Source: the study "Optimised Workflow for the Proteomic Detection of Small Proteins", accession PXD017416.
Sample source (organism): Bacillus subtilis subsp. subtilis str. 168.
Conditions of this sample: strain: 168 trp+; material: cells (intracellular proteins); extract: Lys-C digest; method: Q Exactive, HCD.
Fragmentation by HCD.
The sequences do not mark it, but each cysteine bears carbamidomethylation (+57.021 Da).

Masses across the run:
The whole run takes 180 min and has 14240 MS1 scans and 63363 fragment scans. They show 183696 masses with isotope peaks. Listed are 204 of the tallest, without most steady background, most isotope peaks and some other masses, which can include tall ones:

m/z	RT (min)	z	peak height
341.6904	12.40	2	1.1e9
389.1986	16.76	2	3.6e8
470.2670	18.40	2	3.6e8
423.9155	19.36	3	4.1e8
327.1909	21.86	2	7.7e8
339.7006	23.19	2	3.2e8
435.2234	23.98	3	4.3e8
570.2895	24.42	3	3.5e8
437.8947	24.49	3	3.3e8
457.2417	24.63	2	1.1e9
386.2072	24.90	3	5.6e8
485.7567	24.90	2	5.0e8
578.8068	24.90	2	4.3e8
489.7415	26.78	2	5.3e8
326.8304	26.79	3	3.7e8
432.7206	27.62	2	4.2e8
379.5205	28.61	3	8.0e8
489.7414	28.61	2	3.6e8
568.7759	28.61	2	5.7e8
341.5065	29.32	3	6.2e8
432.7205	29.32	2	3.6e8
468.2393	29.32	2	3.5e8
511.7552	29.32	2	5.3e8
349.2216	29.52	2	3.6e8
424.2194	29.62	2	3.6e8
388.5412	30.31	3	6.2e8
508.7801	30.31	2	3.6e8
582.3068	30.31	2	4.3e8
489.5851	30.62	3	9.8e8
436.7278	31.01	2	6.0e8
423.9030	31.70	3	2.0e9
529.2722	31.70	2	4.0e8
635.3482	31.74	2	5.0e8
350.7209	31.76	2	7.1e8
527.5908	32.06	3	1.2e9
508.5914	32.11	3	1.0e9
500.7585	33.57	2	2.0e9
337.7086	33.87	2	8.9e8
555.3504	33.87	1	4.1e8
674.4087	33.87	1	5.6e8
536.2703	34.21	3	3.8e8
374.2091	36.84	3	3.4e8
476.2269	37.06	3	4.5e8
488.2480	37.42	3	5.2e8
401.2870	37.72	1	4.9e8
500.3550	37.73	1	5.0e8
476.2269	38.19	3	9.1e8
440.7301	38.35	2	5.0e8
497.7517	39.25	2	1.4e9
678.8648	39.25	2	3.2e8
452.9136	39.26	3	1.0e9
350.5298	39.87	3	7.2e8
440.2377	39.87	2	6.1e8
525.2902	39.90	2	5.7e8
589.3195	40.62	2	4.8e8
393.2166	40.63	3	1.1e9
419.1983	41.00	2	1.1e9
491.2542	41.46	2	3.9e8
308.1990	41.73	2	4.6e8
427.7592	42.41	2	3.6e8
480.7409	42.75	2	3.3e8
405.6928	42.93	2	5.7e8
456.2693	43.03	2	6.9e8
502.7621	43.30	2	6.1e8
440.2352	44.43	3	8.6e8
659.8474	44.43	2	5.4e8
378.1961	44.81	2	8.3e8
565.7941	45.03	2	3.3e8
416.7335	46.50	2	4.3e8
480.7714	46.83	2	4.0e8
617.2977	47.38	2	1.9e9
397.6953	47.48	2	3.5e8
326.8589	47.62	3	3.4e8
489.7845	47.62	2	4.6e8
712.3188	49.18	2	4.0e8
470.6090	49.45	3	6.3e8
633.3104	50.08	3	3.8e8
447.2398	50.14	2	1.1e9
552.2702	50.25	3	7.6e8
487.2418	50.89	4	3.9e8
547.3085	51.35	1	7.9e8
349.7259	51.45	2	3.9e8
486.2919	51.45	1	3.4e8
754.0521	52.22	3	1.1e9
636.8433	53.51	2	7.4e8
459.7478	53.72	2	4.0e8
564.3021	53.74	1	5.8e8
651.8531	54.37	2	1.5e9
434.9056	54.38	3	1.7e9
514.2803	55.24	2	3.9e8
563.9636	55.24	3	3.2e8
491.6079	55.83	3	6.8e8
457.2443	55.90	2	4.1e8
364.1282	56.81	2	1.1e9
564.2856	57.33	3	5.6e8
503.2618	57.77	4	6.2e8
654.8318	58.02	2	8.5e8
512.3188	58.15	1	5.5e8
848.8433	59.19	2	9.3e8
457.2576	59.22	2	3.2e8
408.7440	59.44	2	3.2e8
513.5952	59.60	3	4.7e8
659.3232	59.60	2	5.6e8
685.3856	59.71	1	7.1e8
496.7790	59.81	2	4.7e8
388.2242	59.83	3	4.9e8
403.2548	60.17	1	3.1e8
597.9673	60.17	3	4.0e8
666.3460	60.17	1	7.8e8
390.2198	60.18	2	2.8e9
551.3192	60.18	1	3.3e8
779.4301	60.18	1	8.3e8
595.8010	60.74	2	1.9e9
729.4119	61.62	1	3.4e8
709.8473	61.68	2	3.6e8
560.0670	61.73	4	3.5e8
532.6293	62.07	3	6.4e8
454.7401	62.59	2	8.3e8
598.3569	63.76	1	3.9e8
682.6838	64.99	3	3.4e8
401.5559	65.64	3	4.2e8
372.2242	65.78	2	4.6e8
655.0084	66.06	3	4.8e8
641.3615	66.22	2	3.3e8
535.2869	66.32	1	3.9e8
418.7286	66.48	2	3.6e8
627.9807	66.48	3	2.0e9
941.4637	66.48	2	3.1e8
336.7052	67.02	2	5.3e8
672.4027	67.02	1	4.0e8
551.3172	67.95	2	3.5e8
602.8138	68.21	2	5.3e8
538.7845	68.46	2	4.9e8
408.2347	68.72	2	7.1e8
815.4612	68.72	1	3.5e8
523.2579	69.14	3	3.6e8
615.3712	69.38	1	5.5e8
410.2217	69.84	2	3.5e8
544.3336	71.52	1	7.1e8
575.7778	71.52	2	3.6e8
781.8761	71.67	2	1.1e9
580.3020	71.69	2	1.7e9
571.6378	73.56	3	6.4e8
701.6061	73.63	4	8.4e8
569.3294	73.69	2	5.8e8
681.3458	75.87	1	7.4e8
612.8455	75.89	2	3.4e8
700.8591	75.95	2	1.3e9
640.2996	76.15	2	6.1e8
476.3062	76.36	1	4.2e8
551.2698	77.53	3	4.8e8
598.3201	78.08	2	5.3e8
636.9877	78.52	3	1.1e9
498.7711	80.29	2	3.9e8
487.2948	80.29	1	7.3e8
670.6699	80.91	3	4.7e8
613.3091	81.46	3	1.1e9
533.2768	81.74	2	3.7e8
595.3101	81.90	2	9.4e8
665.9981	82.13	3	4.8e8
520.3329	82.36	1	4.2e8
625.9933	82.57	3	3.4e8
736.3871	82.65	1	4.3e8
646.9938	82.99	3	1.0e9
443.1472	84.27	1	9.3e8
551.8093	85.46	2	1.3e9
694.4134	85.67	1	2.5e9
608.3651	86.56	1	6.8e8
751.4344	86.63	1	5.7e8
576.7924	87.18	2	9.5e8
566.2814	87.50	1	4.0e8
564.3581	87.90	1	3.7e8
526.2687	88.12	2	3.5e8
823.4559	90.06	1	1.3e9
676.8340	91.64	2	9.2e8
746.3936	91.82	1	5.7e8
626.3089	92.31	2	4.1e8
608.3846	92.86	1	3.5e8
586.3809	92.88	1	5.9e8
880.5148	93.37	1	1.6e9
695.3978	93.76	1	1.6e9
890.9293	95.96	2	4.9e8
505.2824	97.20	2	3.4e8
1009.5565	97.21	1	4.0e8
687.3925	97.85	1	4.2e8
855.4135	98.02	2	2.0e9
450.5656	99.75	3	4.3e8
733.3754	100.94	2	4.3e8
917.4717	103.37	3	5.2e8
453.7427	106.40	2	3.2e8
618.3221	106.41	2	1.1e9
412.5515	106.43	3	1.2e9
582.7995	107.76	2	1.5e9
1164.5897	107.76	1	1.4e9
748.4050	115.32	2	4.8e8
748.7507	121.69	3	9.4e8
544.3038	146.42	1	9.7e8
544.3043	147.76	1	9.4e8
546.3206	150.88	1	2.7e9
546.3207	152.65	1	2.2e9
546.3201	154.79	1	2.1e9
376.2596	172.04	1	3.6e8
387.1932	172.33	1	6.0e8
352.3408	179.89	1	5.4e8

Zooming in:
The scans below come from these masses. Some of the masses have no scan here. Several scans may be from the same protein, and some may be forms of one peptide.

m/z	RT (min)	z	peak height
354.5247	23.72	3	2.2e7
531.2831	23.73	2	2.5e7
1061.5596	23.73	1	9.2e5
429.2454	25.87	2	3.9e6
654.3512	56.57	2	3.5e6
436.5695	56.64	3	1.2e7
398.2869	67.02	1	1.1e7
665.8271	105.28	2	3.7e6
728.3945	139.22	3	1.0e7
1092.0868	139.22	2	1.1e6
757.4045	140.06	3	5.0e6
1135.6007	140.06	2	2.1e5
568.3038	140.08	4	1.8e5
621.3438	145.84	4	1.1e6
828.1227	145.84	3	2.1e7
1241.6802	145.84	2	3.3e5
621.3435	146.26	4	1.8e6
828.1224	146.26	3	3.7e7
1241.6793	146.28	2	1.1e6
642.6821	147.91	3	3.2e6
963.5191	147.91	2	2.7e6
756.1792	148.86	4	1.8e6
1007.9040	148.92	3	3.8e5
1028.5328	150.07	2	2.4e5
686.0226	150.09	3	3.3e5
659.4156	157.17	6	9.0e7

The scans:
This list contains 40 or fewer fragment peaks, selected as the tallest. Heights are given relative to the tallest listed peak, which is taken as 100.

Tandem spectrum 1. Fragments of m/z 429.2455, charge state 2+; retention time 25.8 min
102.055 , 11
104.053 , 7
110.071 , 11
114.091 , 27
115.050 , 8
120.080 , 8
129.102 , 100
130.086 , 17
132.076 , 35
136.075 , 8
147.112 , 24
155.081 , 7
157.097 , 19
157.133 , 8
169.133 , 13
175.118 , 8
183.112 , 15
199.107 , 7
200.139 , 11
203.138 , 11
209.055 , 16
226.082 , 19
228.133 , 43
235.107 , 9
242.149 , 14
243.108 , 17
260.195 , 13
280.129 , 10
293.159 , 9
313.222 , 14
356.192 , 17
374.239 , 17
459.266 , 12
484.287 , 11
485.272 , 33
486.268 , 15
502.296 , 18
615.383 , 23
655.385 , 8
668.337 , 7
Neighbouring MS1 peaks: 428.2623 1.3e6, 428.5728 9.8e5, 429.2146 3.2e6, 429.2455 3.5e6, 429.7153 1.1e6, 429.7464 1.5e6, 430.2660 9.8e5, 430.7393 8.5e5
Peptide: NQLQNLK (confident, 99%)
Peak labels: 129.102 = y1-H2O, 130.086 = y1-NH3, 147.112 = y1, 226.082 = b2-NH3, 243.108 = b2, 260.195 = y2, 356.192 = b3, 374.239 = y3, 484.287 = y4-H2O, 485.272 = y4-NH3, 502.296 = y4, 615.383 = y5

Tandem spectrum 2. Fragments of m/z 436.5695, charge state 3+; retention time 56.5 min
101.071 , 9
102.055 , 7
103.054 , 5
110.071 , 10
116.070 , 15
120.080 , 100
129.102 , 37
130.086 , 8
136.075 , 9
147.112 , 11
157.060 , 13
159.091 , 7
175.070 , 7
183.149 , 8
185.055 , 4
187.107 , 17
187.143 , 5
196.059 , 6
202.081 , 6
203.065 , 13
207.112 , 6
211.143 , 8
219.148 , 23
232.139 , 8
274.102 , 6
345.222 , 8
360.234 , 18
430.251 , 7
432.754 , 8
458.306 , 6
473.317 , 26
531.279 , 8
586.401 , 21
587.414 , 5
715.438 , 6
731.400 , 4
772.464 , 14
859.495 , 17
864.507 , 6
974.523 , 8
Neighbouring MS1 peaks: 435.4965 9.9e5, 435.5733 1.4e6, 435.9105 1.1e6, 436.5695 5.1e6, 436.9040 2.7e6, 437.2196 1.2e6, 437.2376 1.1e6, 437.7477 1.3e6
Peptide: VFSDSGEIIGRK (confident, 99%)
Peak labels: 102.055 = imm(E), 120.080 = imm(F), 129.102 = y1-H2O, 130.086 = y1-NH3, 147.112 = y1, 175.070 = SD-CO internal, 185.055 = SD-H2O internal, 203.065 = SD internal, 219.148 = a2, 274.102 = SGE internal, 360.234 = y3, 430.251 = y8++, 473.317 = y4, 531.279 = y10++, 586.401 = y5, 715.438 = y6, 772.464 = y7, 859.495 = y8, 974.523 = y9

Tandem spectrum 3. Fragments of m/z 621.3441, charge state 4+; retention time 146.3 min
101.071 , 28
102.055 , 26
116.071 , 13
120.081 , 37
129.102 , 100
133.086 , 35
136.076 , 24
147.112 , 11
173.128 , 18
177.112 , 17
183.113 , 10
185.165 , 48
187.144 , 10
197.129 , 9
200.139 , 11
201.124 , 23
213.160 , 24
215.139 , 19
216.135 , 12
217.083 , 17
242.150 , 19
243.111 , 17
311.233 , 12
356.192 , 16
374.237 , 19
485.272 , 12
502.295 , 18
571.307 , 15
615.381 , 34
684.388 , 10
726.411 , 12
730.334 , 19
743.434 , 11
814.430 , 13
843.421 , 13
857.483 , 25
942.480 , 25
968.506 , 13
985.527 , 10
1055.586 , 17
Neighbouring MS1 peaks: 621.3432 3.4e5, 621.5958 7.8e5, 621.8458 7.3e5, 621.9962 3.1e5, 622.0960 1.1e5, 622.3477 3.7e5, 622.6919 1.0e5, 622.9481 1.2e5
Against scan 1, the neutral mass is about 1624.87 Da heavier. Shared peaks include that scan's y1, y3, y4 and y5.
Peptide: VLSKEGAEQIISEIQNQLQNLK (confident, 99%)
Peak labels: 101.071 = imm(Q), 102.055 = imm(E), 129.102 = y1-H2O, 147.112 = y1, 185.165 = a2, 213.160 = b2, 356.192 = IQN internal, 374.237 = y3, 485.272 = y4-NH3, 502.295 = y4, 615.381 = y5, 726.411 = y6-NH3, 743.434 = y6, 814.430 = b8, 857.483 = y7, 942.480 = b9, 968.506 = y8-NH3, 985.527 = y8, 1055.586 = b10

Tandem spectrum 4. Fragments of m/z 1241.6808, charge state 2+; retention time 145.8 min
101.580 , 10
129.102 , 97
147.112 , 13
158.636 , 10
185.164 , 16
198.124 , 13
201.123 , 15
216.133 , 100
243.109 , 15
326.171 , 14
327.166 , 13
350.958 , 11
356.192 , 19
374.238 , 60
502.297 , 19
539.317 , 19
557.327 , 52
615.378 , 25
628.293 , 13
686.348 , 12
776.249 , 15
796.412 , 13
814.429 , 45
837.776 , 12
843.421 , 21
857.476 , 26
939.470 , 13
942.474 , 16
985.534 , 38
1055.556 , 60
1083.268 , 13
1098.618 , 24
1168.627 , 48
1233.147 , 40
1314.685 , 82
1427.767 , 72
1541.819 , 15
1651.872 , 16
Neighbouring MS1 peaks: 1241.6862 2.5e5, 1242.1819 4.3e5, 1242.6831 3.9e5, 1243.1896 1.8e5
The same neutral mass as scan 3, at another charge and at about the same time. Recurring here: scan 3's b8, b9, y1, y3, y4, y5, y7 and y8.
Peptide: VLSKEGAEQIISEIQNQLQNLK (confident, 99%)
Peak labels: 129.102 = y1-H2O, 147.112 = y1, 185.164 = a2, 198.124 = SK-H2O internal, 201.123 = LS internal, 216.133 = SK internal, 243.109 = QN internal, 356.192 = IQN internal, 374.238 = y3, 502.297 = y4, 539.317 = b5-H2O, 557.327 = b5, 615.378 = y5, 796.412 = b8-H2O, 814.429 = b8, 857.476 = y7, 942.474 = b9, 985.534 = y8, 1055.556 = b10, 1098.618 = y9, 1168.627 = b21++, 1233.147 = precursor-NH3++, 1314.685 = y11, 1427.767 = y12, 1651.872 = y14-NH3

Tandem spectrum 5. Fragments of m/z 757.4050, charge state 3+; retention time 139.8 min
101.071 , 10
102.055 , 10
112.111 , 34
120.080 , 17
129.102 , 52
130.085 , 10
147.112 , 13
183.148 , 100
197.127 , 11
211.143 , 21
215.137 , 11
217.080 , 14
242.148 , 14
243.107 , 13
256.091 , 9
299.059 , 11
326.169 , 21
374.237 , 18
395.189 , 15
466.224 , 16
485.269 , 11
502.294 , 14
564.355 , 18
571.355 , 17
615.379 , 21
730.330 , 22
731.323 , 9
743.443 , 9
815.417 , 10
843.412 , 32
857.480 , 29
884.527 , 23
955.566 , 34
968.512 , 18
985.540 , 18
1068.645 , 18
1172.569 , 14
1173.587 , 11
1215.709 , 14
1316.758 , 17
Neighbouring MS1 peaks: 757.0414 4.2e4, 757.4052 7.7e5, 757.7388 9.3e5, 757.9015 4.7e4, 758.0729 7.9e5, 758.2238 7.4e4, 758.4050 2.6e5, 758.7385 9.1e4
Against scan 4, the neutral mass is about 212.15 Da lighter. The peaks in common include scan 4's y1, y3, y4, y5, y7 and y8. Shifted by that mass: scan 4's b9 to 730.330 (b7 here), b10 to 843.412 (b8 here).
Peptide: SKEGAEQIISEIQNQLQNLK (confident, 99%)
Peak labels: 101.071 = imm(Q), 102.055 = imm(E), 129.102 = y1-H2O, 130.085 = y1-NH3, 147.112 = y1, 374.237 = y3, 485.269 = y4-NH3, 502.294 = y4, 615.379 = y5, 730.330 = b7, 743.443 = y6, 815.417 = a8, 843.412 = b8, 857.480 = y7, 968.512 = y8-NH3, 985.540 = y8, 1172.569 = b11

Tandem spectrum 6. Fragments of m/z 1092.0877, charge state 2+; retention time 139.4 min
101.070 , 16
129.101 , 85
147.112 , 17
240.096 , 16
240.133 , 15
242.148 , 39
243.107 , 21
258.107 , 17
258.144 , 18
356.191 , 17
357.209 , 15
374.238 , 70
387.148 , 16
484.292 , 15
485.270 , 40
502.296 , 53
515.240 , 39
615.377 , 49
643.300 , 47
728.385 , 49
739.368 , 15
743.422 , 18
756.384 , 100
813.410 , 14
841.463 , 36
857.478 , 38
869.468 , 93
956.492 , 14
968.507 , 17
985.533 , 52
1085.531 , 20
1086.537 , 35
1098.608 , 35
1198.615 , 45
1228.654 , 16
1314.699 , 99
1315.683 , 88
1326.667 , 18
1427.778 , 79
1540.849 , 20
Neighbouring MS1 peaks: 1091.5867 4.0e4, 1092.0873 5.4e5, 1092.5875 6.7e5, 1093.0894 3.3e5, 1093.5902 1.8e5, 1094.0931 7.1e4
Against scan 5, this peptide measures about 87.03 Da lighter. Recurring here: that scan's y1, y3, y4, y5, y7 and y8. Moved by the same mass: scan 5's b7 to 643.300 (b6 here), b8 to 756.384 (b7 here), b11 to 1085.531 (b10 here).
Peptide: KEGAEQIISEIQNQLQNLK (confident, 99%)
Peak labels: 101.070 = imm(Q), 129.101 = y1-H2O, 147.112 = y1, 240.096 = EQ-H2O internal, 240.133 = b2-H2O, 242.148 = QI internal, 243.107 = QN internal, 258.107 = EQ internal, 258.144 = b2, 356.191 = IQN internal, 357.209 = y3-NH3, 374.238 = y3, 387.148 = EGAE internal, 485.270 = y4-NH3, 502.296 = y4, 515.240 = b5, 615.377 = y5, 643.300 = b6, 728.385 = a7, 739.368 = b7-NH3, 743.422 = y6, 756.384 = b7, 857.478 = y7, 869.468 = b8, 956.492 = b9, 968.507 = y8-NH3, 985.533 = y8, 1085.531 = b10, 1098.608 = y9, 1198.615 = b11, 1314.699 = y11, 1326.667 = b12, 1427.778 = y12, 1540.849 = y13

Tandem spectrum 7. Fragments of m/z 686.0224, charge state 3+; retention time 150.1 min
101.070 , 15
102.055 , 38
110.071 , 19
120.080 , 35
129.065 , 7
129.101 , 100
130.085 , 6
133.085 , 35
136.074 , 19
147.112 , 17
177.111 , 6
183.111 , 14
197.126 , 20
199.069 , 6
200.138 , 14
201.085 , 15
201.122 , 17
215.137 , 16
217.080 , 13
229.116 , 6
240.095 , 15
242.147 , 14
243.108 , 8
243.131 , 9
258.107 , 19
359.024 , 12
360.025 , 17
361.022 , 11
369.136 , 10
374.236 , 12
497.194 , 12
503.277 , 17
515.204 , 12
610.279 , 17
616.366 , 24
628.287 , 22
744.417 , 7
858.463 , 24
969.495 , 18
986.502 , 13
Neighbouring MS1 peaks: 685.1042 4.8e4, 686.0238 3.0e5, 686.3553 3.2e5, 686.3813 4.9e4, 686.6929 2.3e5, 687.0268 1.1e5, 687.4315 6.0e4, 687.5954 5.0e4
Peptide: EGAEQIISEIQNQLQ[+0.9840]NLK (probable, 95%)
Peak labels: 101.070 = imm(Q), 102.055 = a1, 129.101 = y1-H2O, 130.085 = y1-NH3, 147.112 = y1, 240.095 = b3-H2O, 258.107 = b3, 369.136 = b4-H2O, 374.236 = y3, 497.194 = b5-H2O, 503.277 = y4, 515.204 = b5, 610.279 = b6-H2O, 616.366 = y5, 628.287 = b6, 744.417 = y6, 858.463 = y7, 969.495 = y8-NH3

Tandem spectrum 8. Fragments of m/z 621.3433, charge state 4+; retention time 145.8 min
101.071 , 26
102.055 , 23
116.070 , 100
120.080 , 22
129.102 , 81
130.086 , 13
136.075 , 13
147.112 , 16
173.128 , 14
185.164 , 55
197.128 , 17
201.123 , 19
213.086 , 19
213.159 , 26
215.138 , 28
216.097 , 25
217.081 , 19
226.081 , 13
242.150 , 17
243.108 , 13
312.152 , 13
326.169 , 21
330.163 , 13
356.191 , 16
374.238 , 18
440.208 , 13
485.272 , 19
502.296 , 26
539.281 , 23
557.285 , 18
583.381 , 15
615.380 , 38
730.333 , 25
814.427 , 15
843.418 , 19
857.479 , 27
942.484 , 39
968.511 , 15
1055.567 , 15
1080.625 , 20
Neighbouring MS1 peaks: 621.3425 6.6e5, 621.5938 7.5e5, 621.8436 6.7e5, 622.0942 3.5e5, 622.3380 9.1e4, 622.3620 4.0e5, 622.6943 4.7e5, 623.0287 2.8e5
Same neutral mass as scan 4, at another charge and at about the same time. The peaks in common include that scan's b8, b9, b10, y1, y3, y4, y5 and y7.
Peptide: VLSKEGAEQIISEIQNQLQNLK (probable, 90%)
Peak labels: 101.071 = imm(Q), 102.055 = imm(E), 129.102 = y1-H2O, 130.086 = y1-NH3, 147.112 = y1, 185.164 = a2, 213.159 = b2, 312.152 = ISE-H2O internal, 330.163 = ISE internal, 356.191 = IQN internal, 374.238 = y3, 485.272 = y4-NH3, 502.296 = y4, 615.380 = y5, 814.427 = b8, 857.479 = y7, 942.484 = b9, 968.511 = y8-NH3, 1055.567 = b10

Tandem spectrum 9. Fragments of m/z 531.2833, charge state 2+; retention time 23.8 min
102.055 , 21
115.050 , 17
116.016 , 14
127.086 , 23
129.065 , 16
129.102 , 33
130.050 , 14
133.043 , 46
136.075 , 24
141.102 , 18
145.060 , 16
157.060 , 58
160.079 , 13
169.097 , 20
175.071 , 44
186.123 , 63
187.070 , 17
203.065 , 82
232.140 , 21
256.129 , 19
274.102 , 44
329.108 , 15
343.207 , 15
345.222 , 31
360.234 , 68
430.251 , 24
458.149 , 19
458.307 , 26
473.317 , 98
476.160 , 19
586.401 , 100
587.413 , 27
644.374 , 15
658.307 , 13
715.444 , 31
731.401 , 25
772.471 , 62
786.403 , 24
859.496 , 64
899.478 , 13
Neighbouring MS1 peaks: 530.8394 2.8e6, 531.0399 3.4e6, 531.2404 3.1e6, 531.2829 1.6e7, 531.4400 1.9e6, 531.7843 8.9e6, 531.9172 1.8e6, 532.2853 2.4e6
Compared with scan 2, the neutral mass is about 246.13 Da lighter. Recurring here: that scan's y3, y4, y5, y6, y7, y8 and y8++.
Peptide: SDSGEIIGRK (confident, 99%)
Peak labels: 102.055 = imm(E), 129.102 = y1-H2O, 145.060 = SG internal, 175.071 = a2, 187.070 = GE internal, 203.065 = b2, 274.102 = SGE internal, 329.108 = b4-H2O, 343.207 = y3-NH3, 360.234 = y3, 430.251 = y8++, 458.149 = b5-H2O, 473.317 = y4, 476.160 = b5, 586.401 = y5, 715.444 = y6, 772.471 = y7, 859.496 = y8

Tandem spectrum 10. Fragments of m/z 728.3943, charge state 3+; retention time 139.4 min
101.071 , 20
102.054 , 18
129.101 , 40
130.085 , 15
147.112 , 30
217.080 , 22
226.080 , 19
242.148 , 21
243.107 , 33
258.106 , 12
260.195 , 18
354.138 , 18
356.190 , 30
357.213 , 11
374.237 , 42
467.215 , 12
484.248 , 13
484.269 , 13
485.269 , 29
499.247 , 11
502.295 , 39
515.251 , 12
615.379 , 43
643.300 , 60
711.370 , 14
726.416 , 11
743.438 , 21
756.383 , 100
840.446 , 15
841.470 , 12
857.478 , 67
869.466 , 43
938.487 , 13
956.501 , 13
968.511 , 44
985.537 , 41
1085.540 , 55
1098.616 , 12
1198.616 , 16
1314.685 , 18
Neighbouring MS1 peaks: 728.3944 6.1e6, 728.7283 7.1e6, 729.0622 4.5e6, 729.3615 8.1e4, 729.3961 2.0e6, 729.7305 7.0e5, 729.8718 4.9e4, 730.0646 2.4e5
Same neutral mass as scan 6, at another charge and at about the same time. The peaks in common include scan 6's y3, y4, y5, y6, y7, y8, y9 and y11.
Peptide: KEGAEQIISEIQNQLQNLK (confident, 99%)
Peak labels: 101.071 = imm(Q), 102.054 = imm(E), 129.101 = y1-H2O, 130.085 = y1-NH3, 147.112 = y1, 217.080 = SE internal, 242.148 = QI internal, 243.107 = QN internal, 258.106 = EQ internal, 260.195 = y2, 356.190 = IQN internal, 357.213 = y3-NH3, 374.237 = y3, 484.248 = IQNQ internal, 484.269 = EQII internal, 485.269 = y4-NH3, 502.295 = y4, 615.379 = y5, 643.300 = b6, 726.416 = y6-NH3, 743.438 = y6, 756.383 = b7, 840.446 = y7-NH3, 841.470 = a8, 857.478 = y7, 869.466 = b8, 938.487 = b9-H2O, 956.501 = b9, 968.511 = y8-NH3, 985.537 = y8, 1085.540 = b10, 1098.616 = y9, 1198.616 = b11, 1314.685 = y11

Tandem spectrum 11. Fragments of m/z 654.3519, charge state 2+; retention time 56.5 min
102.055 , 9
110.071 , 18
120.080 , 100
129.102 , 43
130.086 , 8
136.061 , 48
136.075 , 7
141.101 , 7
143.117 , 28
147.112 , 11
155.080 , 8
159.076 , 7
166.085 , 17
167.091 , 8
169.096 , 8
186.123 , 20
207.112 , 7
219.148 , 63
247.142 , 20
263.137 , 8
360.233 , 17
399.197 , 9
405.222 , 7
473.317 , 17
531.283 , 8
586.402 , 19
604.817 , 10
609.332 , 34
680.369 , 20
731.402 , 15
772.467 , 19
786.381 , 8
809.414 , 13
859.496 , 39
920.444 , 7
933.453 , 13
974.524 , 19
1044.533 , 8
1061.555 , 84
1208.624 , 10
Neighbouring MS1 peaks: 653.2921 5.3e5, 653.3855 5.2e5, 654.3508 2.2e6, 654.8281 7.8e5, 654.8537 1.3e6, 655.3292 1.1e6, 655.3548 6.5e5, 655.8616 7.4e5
The same neutral mass as scan 2, at another charge and at about the same time. Recurring here: that scan's y1, y3, y4, y5, y7, y8, y9 and y10++.
Peptide: VFSDSGEIIGRK (confident, 99%)
Peak labels: 102.055 = imm(E), 120.080 = imm(F), 129.102 = y1-H2O, 130.086 = y1-NH3, 147.112 = y1, 219.148 = a2, 247.142 = b2, 360.233 = y3, 473.317 = y4, 531.283 = y10++, 586.402 = y5, 604.817 = y11++, 772.467 = y7, 859.496 = y8, 974.524 = y9, 1044.533 = y10-NH3, 1061.555 = y10, 1208.624 = y11

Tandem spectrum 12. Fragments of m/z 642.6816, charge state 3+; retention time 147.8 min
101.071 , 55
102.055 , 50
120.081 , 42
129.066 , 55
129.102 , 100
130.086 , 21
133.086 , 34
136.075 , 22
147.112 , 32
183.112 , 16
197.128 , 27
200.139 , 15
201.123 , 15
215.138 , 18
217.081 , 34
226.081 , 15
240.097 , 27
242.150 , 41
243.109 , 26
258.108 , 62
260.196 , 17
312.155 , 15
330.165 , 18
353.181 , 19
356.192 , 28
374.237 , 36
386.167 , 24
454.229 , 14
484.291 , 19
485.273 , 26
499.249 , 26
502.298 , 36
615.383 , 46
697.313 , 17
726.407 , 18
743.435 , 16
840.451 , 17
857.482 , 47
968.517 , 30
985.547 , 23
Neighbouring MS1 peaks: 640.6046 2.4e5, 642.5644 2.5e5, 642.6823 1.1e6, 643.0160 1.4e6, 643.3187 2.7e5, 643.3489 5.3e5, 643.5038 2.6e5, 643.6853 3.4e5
Relative to scan 6, this peptide measures about 257.14 Da lighter. The peaks in common include that scan's y1, y3, y4, y5, y6, y7 and y8. Shifted by that mass: scan 6's b5 to 258.108 (b3 here), b6 to 386.167 (b4 here), b7 to 499.249 (b5 here).
Peptide: GAEQIISEIQNQLQNLK (confident, 99%)
Peak labels: 101.071 = a2, 102.055 = imm(E), 129.066 = b2, 129.102 = y1-H2O, 130.086 = y1-NH3, 147.112 = y1, 183.112 = IS-H2O internal, 201.123 = IS internal, 217.081 = SE internal, 240.097 = b3-H2O, 242.150 = QI internal, 243.109 = QN internal, 258.108 = b3, 260.196 = y2, 312.155 = ISE-H2O internal, 330.165 = ISE internal, 356.192 = IQN internal, 374.237 = y3, 386.167 = b4, 485.273 = y4-NH3, 499.249 = b5, 502.298 = y4, 615.383 = y5, 726.407 = y6-NH3, 743.435 = y6, 840.451 = y7-NH3, 857.482 = y7, 968.517 = y8-NH3, 985.547 = y8

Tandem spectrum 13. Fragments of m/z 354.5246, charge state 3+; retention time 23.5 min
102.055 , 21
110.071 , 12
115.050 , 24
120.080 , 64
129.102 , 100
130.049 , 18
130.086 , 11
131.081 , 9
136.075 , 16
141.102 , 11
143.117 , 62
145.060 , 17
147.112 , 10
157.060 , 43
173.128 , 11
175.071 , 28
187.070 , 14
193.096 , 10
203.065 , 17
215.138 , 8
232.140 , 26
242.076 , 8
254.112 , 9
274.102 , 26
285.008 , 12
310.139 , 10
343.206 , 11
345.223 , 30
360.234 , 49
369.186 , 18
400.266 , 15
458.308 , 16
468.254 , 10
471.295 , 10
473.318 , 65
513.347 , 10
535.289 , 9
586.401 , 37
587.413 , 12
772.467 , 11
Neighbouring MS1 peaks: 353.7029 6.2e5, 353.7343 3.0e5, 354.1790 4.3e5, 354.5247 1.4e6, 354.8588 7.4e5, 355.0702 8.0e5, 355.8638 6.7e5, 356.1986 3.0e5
The same neutral mass as scan 9, at another charge and at about the same time. Shared peaks include scan 9's b2, y3, y4, y5 and y7.
Peptide: SDSGEIIGRK (confident, 99%)
Peak labels: 102.055 = imm(E), 129.102 = y1-H2O, 130.086 = y1-NH3, 147.112 = y1, 175.071 = a2, 203.065 = b2, 274.102 = SGE internal, 343.206 = y3-NH3, 360.234 = y3, 473.318 = y4, 586.401 = y5, 772.467 = y7

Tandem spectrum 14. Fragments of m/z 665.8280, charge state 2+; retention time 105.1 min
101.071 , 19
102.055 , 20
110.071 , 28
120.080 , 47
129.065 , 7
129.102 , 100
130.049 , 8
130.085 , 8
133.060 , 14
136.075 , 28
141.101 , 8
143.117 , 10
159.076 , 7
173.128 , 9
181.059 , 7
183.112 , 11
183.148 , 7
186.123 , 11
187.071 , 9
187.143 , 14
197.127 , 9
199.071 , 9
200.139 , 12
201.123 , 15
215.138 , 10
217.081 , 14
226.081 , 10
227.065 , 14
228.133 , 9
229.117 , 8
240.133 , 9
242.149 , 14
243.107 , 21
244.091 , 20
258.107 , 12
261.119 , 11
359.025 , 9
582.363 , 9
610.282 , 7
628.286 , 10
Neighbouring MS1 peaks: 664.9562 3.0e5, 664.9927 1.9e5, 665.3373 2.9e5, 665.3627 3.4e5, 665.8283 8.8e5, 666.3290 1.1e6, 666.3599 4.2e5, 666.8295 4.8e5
Against scan 7, the neutral mass is about 725.40 Da lighter. Recurring here: scan 7's b3 and b6. Shifted by that mass: scan 7's y7 to 133.060 (y1 here).
Peptide: EGAEQIISEIQN (probable, 85%)
Peak labels: 101.071 = imm(Q), 102.055 = a1, 133.060 = y1, 159.076 = a2, 187.071 = b2, 243.107 = y2-H2O, 244.091 = y2-NH3, 258.107 = b3, 261.119 = y2, 610.282 = b6-H2O, 628.286 = b6

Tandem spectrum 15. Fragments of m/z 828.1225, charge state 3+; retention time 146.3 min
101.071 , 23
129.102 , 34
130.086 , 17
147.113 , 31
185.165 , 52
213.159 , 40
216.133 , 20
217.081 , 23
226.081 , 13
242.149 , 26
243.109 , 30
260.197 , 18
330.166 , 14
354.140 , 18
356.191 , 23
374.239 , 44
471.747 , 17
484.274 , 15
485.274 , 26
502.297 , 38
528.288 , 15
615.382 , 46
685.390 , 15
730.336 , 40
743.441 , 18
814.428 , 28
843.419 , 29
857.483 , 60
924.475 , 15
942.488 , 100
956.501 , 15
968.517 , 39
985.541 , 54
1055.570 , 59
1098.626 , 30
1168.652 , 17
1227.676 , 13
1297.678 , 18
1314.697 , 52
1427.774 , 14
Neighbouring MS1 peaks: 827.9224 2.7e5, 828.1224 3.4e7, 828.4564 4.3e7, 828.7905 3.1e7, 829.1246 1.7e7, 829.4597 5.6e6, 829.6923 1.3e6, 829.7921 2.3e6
Same neutral mass as scan 4, in a different charge state and at about the same time. Shared peaks include scan 4's y3, y4, y5, y7, y8, y9, y11 and y12.
Peptide: VLSKEGAEQIISEIQNQLQNLK (confident, 99%)
Peak labels: 101.071 = imm(Q), 129.102 = y1-H2O, 130.086 = y1-NH3, 147.113 = y1, 185.165 = a2, 213.159 = b2, 216.133 = SK internal, 217.081 = SE internal, 242.149 = QI internal, 243.109 = QN internal, 260.197 = y2, 330.166 = ISE internal, 356.191 = IQN internal, 374.239 = y3, 471.747 = b9++, 484.274 = EQII internal, 485.274 = y4-NH3, 502.297 = y4, 528.288 = b10++, 615.382 = y5, 685.390 = b7, 743.441 = y6, 814.428 = b8, 857.483 = y7, 924.475 = b9-H2O, 942.488 = b9, 968.517 = y8-NH3, 985.541 = y8, 1055.570 = b10, 1098.626 = y9, 1168.652 = b11, 1227.676 = y10, 1297.678 = y11-NH3, 1314.697 = y11, 1427.774 = y12

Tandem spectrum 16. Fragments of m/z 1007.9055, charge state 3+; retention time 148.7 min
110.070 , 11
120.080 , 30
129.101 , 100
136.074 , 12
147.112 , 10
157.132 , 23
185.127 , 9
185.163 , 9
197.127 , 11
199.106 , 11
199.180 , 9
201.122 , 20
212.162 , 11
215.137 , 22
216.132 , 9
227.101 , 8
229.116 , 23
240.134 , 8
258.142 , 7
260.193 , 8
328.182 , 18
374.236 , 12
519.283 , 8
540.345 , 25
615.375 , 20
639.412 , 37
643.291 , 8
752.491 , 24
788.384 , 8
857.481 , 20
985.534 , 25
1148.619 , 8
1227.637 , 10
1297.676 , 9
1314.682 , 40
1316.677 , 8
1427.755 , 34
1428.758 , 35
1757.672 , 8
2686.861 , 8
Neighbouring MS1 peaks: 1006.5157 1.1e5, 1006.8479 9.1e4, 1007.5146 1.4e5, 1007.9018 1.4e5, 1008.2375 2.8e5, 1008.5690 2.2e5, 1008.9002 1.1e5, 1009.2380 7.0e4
Relative to scan 3, the neutral mass is about 539.35 Da heavier. Recurring here: scan 3's y1, y3, y5, y7 and y8. Moved by the same mass: scan 3's b2 to 752.491 (b8 here).
Peptide: LAGGKLVLSKEGAEQIISEIQNQLQNLK (probable, 90%)
Peak labels: 129.101 = y1-H2O, 147.112 = y1, 157.132 = a2, 185.127 = b2, 260.193 = y2, 374.236 = y3, 540.345 = b6, 615.375 = y5, 639.412 = b7, 752.491 = b8, 857.481 = y7, 985.534 = y8, 1297.676 = y11-NH3, 1314.682 = y11, 1427.755 = y12, 1428.758 = y12 iso1

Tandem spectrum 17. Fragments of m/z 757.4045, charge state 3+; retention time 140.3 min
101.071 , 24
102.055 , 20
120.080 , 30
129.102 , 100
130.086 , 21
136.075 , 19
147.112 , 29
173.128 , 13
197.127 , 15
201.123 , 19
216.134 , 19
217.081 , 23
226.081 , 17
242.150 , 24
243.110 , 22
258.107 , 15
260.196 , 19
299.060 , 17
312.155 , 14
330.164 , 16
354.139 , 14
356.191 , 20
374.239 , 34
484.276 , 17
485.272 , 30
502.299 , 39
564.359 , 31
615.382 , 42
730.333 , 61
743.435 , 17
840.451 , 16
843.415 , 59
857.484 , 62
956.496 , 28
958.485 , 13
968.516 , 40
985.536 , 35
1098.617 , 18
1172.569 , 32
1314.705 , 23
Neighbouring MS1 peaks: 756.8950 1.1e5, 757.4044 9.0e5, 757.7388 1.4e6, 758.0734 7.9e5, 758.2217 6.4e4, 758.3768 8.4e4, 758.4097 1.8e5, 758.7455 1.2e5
Same precursor as scan 5. Shared peaks include scan 5's b11, y1, y3, y4, y5, y6, y7 and y8.
Peptide: SKEGAEQIISEIQNQLQNLK (confident, 99%)
Peak labels: 101.071 = imm(Q), 102.055 = imm(E), 129.102 = y1-H2O, 130.086 = y1-NH3, 147.112 = y1, 173.128 = IS-CO internal, 201.123 = IS internal, 216.134 = b2, 217.081 = SE internal, 242.150 = QI internal, 243.110 = QN internal, 258.107 = EQ internal, 260.196 = y2, 312.155 = ISE-H2O internal, 330.164 = ISE internal, 356.191 = IQN internal, 374.239 = y3, 484.276 = EQII internal, 485.272 = y4-NH3, 502.299 = y4, 615.382 = y5, 730.333 = b7, 743.435 = y6, 840.451 = y7-NH3, 843.415 = b8, 857.484 = y7, 956.496 = b9, 968.516 = y8-NH3, 985.536 = y8, 1098.617 = y9, 1172.569 = b11, 1314.705 = y11

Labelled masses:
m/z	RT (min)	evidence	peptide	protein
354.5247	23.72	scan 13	SDSGEIIGRK	ywgA
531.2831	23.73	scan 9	SDSGEIIGRK	ywgA
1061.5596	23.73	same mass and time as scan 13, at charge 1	SDSGEIIGRK	ywgA
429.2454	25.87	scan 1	NQLQNLK	abrB
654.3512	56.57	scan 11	VFSDSGEIIGRK	ywgA
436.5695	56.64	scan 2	VFSDSGEIIGRK	ywgA
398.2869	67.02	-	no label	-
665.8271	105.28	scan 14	EGAEQIISEIQN	abrB
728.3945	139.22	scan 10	KEGAEQIISEIQNQLQNLK	abrB
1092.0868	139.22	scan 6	KEGAEQIISEIQNQLQNLK	abrB
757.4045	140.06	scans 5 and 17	SKEGAEQIISEIQNQLQNLK	abrB
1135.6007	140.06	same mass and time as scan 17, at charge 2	SKEGAEQIISEIQNQLQNLK	abrB
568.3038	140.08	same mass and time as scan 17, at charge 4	SKEGAEQIISEIQNQLQNLK	abrB
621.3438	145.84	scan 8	VLSKEGAEQIISEIQNQLQNLK	abrB
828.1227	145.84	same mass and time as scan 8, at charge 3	VLSKEGAEQIISEIQNQLQNLK	abrB
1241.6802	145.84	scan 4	VLSKEGAEQIISEIQNQLQNLK	abrB
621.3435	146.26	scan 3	VLSKEGAEQIISEIQNQLQNLK	abrB
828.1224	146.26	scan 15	VLSKEGAEQIISEIQNQLQNLK	abrB
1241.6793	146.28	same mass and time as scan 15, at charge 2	VLSKEGAEQIISEIQNQLQNLK	abrB
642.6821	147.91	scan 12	GAEQIISEIQNQLQNLK	abrB
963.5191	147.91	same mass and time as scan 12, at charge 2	GAEQIISEIQNQLQNLK	abrB
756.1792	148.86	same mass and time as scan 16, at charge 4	LAGGKLVLSKEGAEQIISEIQNQLQNLK	abrB
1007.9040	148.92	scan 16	LAGGKLVLSKEGAEQIISEIQNQLQNLK	abrB
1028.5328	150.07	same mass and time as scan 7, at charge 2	EGAEQIISEIQNQLQ[+0.9840]NLK	abrB
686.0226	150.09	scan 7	EGAEQIISEIQNQLQ[+0.9840]NLK	abrB
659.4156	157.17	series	likely an ethoxylated polymer, in a series with steps of C2H4O	-

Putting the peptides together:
- Scans 1, 3, 4, 5, 6, 7, 8, 10, 12, 14, 15, 16 and 17: 8 peptides of Transition state regulatory protein AbrB (abrB, P08874). These scans cover residues 69-96 of its 96 residues.
- Scans 2, 9, 11 and 13: 2 peptides of Uncharacterized protein YwgA (ywgA, P71046). These scans cover residues 11-22 of its 166 residues.